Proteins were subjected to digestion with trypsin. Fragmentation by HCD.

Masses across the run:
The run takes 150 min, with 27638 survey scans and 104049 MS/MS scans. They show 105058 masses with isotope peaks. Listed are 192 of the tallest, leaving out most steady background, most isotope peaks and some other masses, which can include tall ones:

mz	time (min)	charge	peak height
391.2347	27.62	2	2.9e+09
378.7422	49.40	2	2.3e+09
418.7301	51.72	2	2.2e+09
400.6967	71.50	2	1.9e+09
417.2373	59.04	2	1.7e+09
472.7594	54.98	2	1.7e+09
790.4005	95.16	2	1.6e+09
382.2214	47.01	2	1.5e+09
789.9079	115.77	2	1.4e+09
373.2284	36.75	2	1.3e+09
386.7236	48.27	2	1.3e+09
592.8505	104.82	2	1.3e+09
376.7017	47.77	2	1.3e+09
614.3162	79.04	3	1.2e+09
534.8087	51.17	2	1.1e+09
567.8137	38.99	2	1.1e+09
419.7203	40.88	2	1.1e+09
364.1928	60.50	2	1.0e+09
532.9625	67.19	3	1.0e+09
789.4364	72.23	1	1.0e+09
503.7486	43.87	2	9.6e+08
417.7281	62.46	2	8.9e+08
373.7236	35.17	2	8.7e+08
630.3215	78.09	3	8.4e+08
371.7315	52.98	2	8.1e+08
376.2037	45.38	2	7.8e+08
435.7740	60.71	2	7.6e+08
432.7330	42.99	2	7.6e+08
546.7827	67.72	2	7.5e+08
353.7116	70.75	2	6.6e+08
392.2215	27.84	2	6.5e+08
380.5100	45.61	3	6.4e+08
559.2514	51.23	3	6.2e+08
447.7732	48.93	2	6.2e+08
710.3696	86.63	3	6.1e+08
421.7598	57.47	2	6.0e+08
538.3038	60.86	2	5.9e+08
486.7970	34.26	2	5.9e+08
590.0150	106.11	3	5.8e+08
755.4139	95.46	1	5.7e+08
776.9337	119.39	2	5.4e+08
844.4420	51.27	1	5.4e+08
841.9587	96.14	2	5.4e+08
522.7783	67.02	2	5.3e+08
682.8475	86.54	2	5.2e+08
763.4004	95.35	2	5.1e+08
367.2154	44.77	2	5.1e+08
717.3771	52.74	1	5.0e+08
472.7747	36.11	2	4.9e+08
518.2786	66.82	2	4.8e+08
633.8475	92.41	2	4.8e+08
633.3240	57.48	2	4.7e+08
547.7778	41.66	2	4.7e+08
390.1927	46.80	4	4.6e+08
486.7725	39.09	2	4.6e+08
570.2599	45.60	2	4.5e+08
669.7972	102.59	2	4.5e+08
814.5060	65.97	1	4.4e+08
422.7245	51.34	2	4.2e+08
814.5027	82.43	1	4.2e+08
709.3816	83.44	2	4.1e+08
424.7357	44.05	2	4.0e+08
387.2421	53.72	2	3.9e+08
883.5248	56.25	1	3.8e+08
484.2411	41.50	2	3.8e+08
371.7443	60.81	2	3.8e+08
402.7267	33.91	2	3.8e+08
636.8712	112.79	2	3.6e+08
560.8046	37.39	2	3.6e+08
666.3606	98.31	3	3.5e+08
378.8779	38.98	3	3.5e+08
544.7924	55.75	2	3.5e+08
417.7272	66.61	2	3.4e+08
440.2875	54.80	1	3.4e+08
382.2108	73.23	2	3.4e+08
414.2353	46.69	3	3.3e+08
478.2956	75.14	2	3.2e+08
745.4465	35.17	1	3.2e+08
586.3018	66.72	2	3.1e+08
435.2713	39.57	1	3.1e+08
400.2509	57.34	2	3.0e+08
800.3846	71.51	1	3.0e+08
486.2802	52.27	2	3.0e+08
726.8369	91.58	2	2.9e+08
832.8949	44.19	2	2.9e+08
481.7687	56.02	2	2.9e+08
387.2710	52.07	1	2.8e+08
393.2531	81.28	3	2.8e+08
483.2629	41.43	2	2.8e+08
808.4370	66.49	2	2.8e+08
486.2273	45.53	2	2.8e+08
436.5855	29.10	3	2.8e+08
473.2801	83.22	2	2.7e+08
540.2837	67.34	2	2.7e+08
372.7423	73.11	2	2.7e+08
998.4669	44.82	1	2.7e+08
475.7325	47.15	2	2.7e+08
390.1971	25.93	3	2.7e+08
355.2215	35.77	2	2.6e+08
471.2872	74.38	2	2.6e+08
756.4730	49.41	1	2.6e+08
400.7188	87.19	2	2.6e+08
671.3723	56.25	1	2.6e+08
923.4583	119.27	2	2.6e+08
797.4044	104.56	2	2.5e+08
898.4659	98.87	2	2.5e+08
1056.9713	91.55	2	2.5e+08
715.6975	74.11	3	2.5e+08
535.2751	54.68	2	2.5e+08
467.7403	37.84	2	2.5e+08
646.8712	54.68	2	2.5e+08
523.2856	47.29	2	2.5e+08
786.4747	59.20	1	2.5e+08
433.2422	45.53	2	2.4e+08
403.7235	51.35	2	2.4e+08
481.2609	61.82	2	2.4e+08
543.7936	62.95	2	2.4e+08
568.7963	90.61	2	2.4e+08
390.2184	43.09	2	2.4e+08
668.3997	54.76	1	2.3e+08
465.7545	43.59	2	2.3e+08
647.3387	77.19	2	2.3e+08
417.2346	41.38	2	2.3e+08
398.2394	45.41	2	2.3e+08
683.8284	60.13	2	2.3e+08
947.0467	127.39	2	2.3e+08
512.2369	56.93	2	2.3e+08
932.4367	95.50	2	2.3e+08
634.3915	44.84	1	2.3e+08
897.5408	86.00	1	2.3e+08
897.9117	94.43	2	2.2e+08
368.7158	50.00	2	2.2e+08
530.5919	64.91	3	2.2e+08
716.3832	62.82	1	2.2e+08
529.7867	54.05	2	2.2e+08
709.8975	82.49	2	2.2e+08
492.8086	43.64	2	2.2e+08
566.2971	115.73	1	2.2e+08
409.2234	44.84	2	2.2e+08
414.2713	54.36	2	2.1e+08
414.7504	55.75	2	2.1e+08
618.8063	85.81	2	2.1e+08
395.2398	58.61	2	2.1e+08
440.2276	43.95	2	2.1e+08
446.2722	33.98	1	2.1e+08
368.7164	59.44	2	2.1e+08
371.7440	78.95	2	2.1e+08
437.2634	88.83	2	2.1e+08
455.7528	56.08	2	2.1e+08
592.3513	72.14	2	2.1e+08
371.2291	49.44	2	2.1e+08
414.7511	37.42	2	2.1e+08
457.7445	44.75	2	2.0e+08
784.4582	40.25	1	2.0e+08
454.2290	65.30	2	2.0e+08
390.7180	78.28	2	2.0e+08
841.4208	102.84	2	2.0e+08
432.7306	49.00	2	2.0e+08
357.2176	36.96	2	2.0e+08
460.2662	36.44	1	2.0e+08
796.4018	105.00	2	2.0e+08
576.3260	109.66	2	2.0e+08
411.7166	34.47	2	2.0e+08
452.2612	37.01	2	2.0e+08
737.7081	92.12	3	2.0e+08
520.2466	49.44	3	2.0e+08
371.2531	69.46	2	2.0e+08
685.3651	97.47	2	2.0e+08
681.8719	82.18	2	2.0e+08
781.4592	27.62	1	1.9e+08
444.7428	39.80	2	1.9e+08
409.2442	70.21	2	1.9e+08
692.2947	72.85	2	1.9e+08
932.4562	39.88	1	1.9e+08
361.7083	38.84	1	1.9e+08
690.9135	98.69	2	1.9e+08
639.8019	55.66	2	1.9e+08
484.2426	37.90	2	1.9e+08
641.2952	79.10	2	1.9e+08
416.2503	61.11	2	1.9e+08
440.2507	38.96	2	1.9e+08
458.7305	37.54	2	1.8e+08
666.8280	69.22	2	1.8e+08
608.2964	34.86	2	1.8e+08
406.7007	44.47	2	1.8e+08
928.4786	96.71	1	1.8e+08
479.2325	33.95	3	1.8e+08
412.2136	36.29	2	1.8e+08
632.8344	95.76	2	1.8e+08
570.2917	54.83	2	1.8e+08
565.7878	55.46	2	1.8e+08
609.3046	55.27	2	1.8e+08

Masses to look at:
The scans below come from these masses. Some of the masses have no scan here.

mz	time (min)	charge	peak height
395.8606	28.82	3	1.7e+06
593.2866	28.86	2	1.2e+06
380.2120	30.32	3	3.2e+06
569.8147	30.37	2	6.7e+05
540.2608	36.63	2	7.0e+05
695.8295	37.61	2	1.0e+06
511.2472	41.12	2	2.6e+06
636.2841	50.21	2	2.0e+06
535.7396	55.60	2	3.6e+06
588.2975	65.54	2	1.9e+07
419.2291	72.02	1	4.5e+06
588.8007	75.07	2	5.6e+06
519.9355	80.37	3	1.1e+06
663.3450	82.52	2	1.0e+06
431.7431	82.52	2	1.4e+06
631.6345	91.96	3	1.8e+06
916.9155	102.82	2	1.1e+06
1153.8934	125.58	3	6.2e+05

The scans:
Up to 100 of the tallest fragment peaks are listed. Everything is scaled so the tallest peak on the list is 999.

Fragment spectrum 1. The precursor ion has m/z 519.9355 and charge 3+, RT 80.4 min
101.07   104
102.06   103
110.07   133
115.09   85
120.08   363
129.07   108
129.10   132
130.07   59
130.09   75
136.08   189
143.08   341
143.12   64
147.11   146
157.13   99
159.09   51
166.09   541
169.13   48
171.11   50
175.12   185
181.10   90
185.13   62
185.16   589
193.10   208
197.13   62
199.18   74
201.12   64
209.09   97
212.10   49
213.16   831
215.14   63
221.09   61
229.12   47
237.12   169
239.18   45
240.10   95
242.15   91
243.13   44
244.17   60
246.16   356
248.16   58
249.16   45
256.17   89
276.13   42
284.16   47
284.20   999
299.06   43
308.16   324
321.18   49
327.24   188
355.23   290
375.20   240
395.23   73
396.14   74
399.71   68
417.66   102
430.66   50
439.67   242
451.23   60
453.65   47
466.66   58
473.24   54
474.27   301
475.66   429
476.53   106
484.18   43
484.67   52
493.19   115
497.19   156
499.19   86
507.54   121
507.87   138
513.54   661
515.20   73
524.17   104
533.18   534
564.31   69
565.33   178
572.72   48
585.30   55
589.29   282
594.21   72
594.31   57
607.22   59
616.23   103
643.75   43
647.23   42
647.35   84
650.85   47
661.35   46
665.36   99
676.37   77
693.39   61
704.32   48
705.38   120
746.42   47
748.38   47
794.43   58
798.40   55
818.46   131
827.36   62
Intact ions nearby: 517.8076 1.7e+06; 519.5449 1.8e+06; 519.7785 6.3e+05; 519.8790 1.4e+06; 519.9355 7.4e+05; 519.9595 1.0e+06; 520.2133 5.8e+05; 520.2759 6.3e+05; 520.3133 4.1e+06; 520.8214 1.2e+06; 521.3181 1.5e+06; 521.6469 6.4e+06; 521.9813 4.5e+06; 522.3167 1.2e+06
Best hit: EQIELFHQLSGEK [very likely]
Marked peaks: 101.07 (Q immonium), 102.06 (a1+), 110.07 (H immonium), 120.08 (F immonium), 129.10 (y1-H2O+), 130.09 (y1-NH3+), 147.11 (y1+), 240.10 (b2-H2O+), 399.71 (y7++), 473.24 (y8++), 585.30 (y10-H2O++), 594.31 (y10++), 650.85 (y11++), 661.35 (y6+), 798.40 (y7+)

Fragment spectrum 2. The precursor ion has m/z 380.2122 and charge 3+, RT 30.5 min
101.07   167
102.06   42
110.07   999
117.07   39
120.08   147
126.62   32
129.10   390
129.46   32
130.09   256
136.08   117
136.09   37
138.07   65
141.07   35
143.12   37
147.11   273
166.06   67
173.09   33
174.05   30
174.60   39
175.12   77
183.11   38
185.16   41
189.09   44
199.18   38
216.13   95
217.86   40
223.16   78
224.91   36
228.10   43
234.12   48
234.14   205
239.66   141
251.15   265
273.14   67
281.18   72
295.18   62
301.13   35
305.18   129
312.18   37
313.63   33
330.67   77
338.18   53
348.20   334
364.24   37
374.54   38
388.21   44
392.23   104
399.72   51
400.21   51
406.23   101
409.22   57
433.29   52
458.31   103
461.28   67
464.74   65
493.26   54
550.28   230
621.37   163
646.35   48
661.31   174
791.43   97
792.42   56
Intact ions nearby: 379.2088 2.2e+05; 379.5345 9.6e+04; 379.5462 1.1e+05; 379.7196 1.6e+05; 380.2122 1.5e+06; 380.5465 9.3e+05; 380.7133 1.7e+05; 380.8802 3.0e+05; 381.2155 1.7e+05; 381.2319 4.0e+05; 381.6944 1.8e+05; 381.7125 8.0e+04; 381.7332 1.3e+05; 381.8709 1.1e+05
Best hit: PLHLQGSTASK [near certain]
Marked peaks: 101.07 (Q immonium), 110.07 (H immonium), 129.10 (y1-H2O+), 130.09 (y1-NH3+), 147.11 (y1+), 173.09 (internal-TA), 174.60 (b3++), 189.09 (internal-ST), 216.13 (y2-H2O+), 223.16 (internal-LH-CO), 234.14 (y2+), 251.15 (internal-LH), 295.18 (b5++), 305.18 (y3+), 330.67 (y7-H2O++), 348.20 (b3+), 364.24 (internal-LHL), 374.54 (precursor-NH3+++), 406.23 (y4+), 433.29 (a4+), 461.28 (b4+), 464.74 (y9++), 493.26 (y5+), 550.28 (y6+), 661.31 (y7-NH3+), 791.43 (y8+)

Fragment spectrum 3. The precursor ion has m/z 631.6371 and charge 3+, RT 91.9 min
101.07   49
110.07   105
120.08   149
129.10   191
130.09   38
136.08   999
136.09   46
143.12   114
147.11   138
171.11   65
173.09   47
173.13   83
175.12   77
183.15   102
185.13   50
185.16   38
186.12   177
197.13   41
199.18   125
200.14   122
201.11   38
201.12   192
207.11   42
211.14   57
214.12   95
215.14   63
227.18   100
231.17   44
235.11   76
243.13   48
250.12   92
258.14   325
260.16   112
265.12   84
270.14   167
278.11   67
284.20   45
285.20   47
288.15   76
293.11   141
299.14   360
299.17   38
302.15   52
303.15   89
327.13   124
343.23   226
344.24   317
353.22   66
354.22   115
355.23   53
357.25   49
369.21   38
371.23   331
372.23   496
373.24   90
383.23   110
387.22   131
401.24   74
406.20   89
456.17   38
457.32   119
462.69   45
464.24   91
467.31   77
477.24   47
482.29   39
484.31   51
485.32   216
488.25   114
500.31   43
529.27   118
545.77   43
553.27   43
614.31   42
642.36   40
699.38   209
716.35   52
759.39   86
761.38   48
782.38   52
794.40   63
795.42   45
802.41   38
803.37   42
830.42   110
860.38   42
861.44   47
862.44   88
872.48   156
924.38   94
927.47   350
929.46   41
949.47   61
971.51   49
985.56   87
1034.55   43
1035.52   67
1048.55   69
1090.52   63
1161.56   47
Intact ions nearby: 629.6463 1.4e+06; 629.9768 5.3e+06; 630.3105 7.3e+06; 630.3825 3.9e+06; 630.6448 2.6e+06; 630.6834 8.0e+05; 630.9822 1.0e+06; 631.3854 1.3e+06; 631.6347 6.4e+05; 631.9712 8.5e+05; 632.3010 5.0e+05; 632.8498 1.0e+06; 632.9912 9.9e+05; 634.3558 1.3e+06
Best hit: YYYELAYPMGISASHK [near certain]
Marked peaks: 110.07 (H immonium), 129.10 (y1-H2O+), 130.09 (y1-NH3+), 136.08 (Y immonium), 147.11 (y1+), 258.14 (internal-GIS), 299.14 (a2+), 327.13 (b2+), 406.20 (internal-YEL), 456.17 (internal-YYE), 464.24 (y9++), 529.27 (y5+), 545.77 (y10++), 642.36 (y6+), 699.38 (y7+), 803.37 (b6+), 830.42 (y8+), 927.47 (y9+), 1090.52 (y10+), 1161.56 (y11+)

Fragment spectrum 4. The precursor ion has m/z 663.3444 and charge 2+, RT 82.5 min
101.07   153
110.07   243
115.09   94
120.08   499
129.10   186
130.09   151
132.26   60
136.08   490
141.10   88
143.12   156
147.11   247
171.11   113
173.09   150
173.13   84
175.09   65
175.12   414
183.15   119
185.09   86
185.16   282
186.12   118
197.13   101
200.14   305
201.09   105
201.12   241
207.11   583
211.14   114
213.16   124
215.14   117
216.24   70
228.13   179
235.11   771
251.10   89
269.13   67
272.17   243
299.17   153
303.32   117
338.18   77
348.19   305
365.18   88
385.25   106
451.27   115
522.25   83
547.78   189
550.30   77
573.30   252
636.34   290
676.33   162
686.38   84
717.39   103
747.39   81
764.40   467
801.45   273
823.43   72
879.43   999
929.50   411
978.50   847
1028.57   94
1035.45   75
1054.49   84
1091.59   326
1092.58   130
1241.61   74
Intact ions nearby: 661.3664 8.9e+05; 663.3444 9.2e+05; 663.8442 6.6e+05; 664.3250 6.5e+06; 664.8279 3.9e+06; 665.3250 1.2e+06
Best hit: SFIVDQGQIYR [near certain]
Marked peaks: 101.07 (Q immonium), 120.08 (F immonium), 136.08 (Y immonium), 175.12 (y1+), 185.16 (internal-IV-CO), 207.11 (a2+), 213.16 (internal-IV), 235.11 (b2+), 299.17 (internal-GQI), 338.18 (y2+), 348.19 (b3+), 451.27 (y3+), 636.34 (y5+), 747.39 (y6-NH3+), 764.40 (y6+), 879.43 (y7+), 978.50 (y8+), 1091.59 (y9+)

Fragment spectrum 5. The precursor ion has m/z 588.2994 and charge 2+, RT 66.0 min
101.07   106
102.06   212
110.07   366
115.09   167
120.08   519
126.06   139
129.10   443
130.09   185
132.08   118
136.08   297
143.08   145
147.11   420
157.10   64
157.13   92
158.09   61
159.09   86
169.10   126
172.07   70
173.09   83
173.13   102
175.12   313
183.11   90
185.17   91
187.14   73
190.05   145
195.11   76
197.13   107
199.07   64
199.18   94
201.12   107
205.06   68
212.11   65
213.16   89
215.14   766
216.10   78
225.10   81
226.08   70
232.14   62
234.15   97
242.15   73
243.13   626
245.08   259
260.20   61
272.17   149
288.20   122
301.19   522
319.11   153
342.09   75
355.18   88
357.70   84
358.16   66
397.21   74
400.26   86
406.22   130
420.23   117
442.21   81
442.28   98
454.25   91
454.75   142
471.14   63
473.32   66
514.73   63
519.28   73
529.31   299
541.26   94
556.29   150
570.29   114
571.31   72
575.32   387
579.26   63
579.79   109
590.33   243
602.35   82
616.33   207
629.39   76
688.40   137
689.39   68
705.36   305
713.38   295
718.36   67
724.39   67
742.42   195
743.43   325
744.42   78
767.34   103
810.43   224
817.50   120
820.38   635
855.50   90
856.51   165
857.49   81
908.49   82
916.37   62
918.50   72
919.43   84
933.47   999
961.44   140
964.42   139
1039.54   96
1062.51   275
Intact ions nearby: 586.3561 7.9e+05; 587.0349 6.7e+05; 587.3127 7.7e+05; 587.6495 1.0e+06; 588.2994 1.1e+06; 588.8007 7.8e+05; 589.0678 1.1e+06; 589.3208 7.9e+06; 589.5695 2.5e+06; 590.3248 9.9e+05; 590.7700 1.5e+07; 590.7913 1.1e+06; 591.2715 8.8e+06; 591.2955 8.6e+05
Best hit: IEIDDSTNLR [near certain]
Marked peaks: 102.06 (E immonium), 158.09 (y1-NH3+), 175.12 (y1+), 215.14 (a2+), 243.13 (b2+), 288.20 (y2+), 358.16 (internal-EID), 590.33 (y5+), 705.36 (y6+), 820.38 (y7+), 933.47 (y8+), 1062.51 (y9+)

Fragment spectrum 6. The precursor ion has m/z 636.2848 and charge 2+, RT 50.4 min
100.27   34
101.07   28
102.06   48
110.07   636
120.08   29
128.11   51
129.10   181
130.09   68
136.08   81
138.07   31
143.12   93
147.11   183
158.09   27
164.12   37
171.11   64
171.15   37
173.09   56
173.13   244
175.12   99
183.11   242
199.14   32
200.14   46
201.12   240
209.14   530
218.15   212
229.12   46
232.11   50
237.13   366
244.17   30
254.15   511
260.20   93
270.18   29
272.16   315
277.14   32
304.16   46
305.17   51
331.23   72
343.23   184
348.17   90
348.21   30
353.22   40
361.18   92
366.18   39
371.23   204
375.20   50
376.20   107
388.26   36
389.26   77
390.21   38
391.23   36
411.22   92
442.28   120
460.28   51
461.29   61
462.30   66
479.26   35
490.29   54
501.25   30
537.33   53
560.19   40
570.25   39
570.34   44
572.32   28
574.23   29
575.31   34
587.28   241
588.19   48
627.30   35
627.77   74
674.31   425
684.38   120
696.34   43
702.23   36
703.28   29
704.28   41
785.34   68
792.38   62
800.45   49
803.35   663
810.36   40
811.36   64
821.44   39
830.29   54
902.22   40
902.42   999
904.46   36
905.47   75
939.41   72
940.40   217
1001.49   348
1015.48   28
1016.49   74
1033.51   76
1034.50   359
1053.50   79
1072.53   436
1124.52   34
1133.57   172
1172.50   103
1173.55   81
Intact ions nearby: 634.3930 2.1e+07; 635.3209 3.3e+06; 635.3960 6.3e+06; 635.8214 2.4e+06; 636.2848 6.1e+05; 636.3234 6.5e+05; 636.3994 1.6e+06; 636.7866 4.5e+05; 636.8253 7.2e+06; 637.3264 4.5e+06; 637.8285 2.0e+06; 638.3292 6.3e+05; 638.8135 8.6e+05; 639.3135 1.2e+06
Best hit: C(pyrocam)GSYHNQPLGR [long shot]
Marked peaks: 101.07 (Q immonium), 110.07 (H immonium), 136.08 (Y immonium), 158.09 (y1-NH3+), 175.12 (y1+), 411.22 (y7++), 442.28 (y4+), 560.19 (a5+), 570.34 (y5+), 588.19 (b5+), 627.77 (precursor-NH3++), 684.38 (y6+), 702.23 (b6+), 821.44 (y7+), 830.29 (b7+)

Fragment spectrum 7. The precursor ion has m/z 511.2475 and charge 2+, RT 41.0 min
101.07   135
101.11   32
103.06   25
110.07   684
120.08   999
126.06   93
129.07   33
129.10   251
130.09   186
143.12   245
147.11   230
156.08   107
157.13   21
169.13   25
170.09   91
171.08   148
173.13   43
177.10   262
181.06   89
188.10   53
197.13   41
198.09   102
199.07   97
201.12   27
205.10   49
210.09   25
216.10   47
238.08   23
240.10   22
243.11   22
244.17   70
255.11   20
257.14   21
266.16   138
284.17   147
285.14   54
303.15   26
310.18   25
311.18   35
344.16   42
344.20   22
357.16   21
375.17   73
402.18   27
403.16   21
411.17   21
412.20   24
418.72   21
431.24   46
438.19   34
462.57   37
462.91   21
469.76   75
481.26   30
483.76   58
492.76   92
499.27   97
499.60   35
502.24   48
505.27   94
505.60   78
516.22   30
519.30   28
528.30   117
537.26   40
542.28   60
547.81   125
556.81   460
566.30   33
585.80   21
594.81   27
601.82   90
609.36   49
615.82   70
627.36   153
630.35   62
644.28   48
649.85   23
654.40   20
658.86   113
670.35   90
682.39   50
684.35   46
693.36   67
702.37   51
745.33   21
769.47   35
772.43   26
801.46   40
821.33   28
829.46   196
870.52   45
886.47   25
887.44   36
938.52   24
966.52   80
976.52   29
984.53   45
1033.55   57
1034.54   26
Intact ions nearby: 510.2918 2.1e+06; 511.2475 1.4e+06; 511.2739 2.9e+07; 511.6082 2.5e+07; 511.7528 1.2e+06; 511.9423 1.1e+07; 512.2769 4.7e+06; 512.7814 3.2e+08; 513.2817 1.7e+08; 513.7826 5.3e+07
Best hit: unassigned

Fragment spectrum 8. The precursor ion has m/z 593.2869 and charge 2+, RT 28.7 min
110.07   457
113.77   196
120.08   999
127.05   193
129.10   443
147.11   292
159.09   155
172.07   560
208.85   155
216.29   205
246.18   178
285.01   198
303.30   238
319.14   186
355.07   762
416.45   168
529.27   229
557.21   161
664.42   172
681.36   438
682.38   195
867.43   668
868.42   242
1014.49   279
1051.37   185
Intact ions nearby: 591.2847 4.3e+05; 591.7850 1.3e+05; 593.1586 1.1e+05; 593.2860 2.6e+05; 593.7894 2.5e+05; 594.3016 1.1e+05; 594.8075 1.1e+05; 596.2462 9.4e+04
Best hit: GNFGESPNHVK [near certain]
Marked peaks: 110.07 (H immonium), 120.08 (F immonium), 129.10 (y1-H2O+), 147.11 (y1+), 172.07 (b2+), 246.18 (y2+), 319.14 (b3+), 681.36 (y6+), 867.43 (y8+), 1014.49 (y9+)

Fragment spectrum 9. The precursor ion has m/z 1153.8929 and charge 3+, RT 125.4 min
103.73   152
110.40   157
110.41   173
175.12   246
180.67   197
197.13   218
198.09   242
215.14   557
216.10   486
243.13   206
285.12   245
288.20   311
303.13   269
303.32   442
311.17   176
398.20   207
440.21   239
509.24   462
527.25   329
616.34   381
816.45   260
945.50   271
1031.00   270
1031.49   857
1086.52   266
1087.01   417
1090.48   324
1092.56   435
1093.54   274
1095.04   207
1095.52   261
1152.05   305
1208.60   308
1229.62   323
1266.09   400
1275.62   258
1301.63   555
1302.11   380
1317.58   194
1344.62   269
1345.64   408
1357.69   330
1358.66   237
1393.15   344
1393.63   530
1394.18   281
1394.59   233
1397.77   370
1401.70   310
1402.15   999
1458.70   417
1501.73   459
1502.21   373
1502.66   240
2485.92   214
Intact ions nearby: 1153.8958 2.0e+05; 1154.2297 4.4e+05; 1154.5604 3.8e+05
Best hit: EISQSINSANNIQSSDSDLVQHFESLAQEIR [near certain]
Marked peaks: 175.12 (y1+), 215.14 (a2+), 243.13 (b2+), 285.12 (internal-SQS-H2O), 288.20 (y2+), 303.13 (internal-SQS), 440.21 (b4-H2O+), 527.25 (b5-H2O+), 616.34 (y5+), 816.45 (y7+), 945.50 (y8+), 1031.00 (y18++), 1086.52 (y19-NH3++), 1087.01 (y19-NH3++ 13C), 1092.56 (y9+), 1095.04 (y19++), 1208.60 (y21++), 1229.62 (y10+), 1344.62 (y24++), 1357.69 (y11+), 1393.15 (y25-NH3++), 1401.70 (y25++), 1501.73 (y27++)

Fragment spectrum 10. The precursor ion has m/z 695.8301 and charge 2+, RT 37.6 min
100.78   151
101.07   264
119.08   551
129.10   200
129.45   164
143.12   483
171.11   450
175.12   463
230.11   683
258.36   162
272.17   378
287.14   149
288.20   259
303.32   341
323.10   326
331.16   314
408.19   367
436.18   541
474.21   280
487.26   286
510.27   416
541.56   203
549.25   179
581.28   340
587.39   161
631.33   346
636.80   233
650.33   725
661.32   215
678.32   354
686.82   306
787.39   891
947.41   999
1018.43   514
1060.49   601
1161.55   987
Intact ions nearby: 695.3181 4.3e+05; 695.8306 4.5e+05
Best hit: TQTLC(cam)HYTNPR [near certain]
Marked peaks: 101.07 (Q immonium), 175.12 (y1+), 230.11 (b2+), 272.17 (y2+), 331.16 (b3+), 474.21 (y7++), 487.26 (y4+), 581.28 (y9++), 636.80 (y10-NH3++), 650.33 (y5+), 686.82 (precursor-H2O++), 787.39 (y6+), 947.41 (y7+), 1060.49 (y8+), 1161.55 (y9+)

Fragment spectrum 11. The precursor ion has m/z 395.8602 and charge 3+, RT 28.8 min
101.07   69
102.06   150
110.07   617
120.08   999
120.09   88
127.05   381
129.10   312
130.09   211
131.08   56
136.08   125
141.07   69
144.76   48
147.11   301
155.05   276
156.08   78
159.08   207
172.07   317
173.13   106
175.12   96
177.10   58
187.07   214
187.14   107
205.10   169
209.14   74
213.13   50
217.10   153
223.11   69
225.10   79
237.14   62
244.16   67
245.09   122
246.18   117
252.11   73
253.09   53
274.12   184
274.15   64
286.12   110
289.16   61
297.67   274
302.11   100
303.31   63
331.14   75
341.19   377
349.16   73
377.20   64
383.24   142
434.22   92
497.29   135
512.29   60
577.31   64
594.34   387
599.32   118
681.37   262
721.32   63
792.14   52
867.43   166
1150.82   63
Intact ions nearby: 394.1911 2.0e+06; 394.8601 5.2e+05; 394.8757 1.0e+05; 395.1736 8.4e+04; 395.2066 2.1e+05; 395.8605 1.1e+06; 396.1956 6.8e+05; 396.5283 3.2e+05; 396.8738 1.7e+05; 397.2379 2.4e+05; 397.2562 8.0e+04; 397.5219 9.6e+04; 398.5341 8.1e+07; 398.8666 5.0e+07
The same neutral mass as scan 8, in a different charge state and at about the same time. The peaks in common include scan 8's b2+, y1+, y2+, y6+ and y8+.
Best hit: GNFGESPNHVK [near certain]
Marked peaks: 102.06 (E immonium), 110.07 (H immonium), 120.08 (F immonium), 129.10 (y1-H2O+), 130.09 (y1-NH3+), 147.11 (y1+), 155.05 (b2-NH3+), 159.08 (internal-GE-CO), 172.07 (b2+), 177.10 (internal-FG-CO), 187.07 (internal-GE), 205.10 (internal-FG), 237.14 (internal-HV), 246.18 (y2+), 289.16 (y5-NH3++), 297.67 (y5++), 302.11 (b3-NH3+), 341.19 (y6++), 349.16 (internal-PNH), 383.24 (y3+), 434.22 (y8++), 497.29 (y4+), 577.31 (y5-NH3+), 594.34 (y5+), 681.37 (y6+), 867.43 (y8+)

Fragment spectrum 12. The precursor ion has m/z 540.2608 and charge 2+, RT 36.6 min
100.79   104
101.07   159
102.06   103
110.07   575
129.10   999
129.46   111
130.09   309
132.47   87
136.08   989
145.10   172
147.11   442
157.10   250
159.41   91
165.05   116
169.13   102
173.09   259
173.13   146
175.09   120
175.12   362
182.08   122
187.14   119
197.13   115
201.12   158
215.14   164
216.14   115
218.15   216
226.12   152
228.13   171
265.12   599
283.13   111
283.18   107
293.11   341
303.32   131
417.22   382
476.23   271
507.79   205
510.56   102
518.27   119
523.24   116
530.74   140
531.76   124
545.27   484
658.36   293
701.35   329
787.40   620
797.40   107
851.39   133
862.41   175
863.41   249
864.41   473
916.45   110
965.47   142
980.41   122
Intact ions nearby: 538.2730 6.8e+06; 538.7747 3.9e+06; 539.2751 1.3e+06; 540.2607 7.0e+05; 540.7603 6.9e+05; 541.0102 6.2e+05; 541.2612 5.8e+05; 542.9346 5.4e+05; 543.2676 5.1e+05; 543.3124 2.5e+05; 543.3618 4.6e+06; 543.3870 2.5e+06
Best hit: YEELQGNAR [near certain]
Marked peaks: 101.07 (Q immonium), 102.06 (E immonium), 136.08 (Y immonium), 175.12 (y1+), 265.12 (a2+), 293.11 (b2+), 417.22 (y4+), 545.27 (y5+), 658.36 (y6+), 787.40 (y7+), 916.45 (y8+)

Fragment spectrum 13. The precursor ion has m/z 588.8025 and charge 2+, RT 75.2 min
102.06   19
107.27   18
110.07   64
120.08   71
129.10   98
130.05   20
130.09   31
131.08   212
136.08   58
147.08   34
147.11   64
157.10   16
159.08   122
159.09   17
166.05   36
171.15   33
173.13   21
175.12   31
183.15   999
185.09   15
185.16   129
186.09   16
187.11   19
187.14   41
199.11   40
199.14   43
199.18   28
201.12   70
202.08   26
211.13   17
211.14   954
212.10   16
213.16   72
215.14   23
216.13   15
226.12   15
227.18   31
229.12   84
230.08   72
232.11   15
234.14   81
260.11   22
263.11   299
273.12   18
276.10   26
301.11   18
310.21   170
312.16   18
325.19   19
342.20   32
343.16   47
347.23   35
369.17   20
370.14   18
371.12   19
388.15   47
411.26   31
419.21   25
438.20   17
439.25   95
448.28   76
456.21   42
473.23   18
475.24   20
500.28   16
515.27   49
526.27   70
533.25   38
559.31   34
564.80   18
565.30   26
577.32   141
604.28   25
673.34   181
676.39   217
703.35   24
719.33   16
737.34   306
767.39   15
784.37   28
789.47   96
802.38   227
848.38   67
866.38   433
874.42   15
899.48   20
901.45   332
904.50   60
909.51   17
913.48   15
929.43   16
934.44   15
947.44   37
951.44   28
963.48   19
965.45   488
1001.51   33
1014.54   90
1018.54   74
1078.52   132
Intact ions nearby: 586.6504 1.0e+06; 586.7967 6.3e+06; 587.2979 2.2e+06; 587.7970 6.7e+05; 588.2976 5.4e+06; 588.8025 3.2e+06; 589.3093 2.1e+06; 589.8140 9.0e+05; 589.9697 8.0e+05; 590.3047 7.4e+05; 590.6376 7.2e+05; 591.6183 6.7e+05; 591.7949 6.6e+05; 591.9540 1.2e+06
Best hit: SANDLVETLSK [very likely]
Marked peaks: 102.06 (E immonium), 129.10 (y1-H2O+), 130.09 (y1-NH3+), 131.08 (a2+), 147.11 (y1+), 159.08 (b2+), 216.13 (y2-H2O+), 234.14 (y2+), 273.12 (b3+), 347.23 (y3+), 370.14 (b4-H2O+), 371.12 (b4-NH3+), 388.15 (b4+), 448.28 (y4+), 559.31 (y5-H2O+), 577.32 (y5+), 676.39 (y6+), 789.47 (y7+), 904.50 (y8+), 1001.51 (y9-NH3+), 1018.54 (y9+)

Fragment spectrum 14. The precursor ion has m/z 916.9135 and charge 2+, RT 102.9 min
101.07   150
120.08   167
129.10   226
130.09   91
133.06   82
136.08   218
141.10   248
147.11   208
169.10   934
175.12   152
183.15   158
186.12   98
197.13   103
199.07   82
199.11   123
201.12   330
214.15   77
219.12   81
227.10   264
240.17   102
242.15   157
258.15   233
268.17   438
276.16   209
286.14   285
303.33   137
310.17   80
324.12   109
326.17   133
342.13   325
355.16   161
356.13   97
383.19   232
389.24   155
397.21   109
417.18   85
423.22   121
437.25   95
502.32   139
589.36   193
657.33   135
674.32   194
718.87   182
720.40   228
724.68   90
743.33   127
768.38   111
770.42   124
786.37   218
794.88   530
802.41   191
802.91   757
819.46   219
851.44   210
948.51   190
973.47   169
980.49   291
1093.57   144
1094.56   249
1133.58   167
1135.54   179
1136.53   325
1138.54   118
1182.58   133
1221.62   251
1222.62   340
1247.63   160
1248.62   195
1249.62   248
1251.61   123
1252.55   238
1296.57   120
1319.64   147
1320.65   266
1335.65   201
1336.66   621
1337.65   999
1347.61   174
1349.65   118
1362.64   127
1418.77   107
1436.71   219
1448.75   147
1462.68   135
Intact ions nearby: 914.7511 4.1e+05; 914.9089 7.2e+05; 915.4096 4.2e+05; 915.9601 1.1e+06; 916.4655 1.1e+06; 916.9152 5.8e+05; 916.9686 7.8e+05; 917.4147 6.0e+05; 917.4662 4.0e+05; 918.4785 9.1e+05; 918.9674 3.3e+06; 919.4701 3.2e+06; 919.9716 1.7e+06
Best hit: EDPEDNGQEVMSLIEK [near certain]
Marked peaks: 101.07 (Q immonium), 129.10 (y1-H2O+), 130.09 (y1-NH3+), 147.11 (y1+), 258.15 (y2-H2O+), 276.16 (y2+), 324.12 (b3-H2O+), 342.13 (b3+), 389.24 (y3+), 502.32 (y4+), 589.36 (y5+), 720.40 (y6+), 786.37 (y14-NH3++), 794.88 (y14++), 819.46 (y7+), 948.51 (y8+), 1133.58 (y10+), 1247.63 (y11+), 1248.62 (y11+ 13C), 1249.62 (y11+ 13C2), 1362.64 (y12+)

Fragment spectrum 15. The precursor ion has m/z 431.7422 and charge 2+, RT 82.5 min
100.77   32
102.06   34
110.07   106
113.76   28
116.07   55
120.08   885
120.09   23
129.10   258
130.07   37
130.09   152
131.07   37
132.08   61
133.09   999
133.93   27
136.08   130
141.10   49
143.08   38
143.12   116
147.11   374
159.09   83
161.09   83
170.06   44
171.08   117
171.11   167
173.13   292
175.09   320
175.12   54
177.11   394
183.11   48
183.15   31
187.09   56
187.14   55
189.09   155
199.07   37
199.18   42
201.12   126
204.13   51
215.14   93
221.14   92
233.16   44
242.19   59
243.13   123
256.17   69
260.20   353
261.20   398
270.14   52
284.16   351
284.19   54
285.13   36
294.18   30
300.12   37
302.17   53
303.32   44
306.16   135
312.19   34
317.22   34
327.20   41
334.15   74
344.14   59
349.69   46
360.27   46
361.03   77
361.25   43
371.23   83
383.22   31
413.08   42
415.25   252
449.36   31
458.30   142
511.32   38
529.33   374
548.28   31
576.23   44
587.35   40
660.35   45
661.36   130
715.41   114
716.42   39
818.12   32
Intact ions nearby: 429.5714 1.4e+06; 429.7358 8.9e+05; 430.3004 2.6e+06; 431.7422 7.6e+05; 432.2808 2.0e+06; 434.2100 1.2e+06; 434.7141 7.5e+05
Best hit: FWAPTLK [near certain]
Marked peaks: 120.08 (F immonium), 129.10 (y1-H2O+), 130.09 (y1-NH3+), 147.11 (y1+), 159.09 (W immonium), 221.14 (y4-NH3++), 242.19 (y2-H2O+), 256.17 (y5-H2O++), 260.20 (y2+), 270.14 (internal-APT), 294.18 (internal-PTL-H2O), 306.16 (a2+), 312.19 (internal-PTL), 334.15 (b2+), 349.69 (y6-NH3++), 361.25 (y3+), 458.30 (y4+), 511.32 (y5-H2O+), 529.33 (y5+), 715.41 (y6+)

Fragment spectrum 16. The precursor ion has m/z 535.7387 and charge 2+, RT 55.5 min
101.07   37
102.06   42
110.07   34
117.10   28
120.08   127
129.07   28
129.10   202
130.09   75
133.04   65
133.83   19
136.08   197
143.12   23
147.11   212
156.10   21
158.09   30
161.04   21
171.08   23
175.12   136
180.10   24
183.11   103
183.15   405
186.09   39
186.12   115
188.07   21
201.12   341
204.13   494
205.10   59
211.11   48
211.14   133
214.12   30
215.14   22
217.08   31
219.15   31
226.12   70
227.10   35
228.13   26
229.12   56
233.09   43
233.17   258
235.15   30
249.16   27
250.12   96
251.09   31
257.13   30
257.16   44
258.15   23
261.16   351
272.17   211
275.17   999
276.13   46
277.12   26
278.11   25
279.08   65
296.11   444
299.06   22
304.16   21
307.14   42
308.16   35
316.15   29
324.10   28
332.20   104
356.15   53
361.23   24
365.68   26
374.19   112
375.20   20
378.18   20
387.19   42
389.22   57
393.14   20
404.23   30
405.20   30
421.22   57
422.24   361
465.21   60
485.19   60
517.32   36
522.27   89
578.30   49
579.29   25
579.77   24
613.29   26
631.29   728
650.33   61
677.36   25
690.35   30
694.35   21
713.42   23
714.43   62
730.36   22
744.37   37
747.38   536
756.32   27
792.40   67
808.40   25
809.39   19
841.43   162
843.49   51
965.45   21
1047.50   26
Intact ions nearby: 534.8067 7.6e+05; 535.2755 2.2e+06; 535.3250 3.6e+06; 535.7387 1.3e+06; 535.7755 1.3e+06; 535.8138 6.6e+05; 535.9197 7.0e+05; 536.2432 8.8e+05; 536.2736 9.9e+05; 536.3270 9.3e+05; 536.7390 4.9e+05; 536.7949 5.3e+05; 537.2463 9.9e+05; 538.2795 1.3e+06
Best hit: C(cam)YPQFAER [near certain]
Marked peaks: 101.07 (Q immonium), 102.06 (E immonium), 120.08 (F immonium), 133.04 (a1+), 136.08 (Y immonium), 158.09 (y1-NH3+), 175.12 (y1+), 296.11 (a2+), 304.16 (y2+), 324.10 (b2+), 365.68 (y6-NH3++), 374.19 (y6++), 375.20 (y3+), 522.27 (y4+), 650.33 (y5+), 747.38 (y6+)

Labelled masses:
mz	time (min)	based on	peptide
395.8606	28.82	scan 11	GNFGESPNHVK
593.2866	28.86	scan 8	GNFGESPNHVK
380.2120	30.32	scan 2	PLHLQGSTASK
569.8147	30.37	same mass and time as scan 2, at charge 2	PLHLQGSTASK
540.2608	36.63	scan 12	YEELQGNAR
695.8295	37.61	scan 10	TQTLC(cam)HYTNPR
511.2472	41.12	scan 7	not assigned
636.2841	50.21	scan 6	C(pyrocam)GSYHNQPLGR (only a guess)
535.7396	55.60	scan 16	C(cam)YPQFAER
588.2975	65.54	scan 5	IEIDDSTNLR
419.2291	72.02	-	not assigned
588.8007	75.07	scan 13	SANDLVETLSK
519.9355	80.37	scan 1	EQIELFHQLSGEK
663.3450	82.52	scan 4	SFIVDQGQIYR
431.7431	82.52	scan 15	FWAPTLK
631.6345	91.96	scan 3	YYYELAYPMGISASHK
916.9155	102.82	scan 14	EDPEDNGQEVMSLIEK
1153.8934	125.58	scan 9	EISQSINSANNIQSSDSDLVQHFESLAQEIR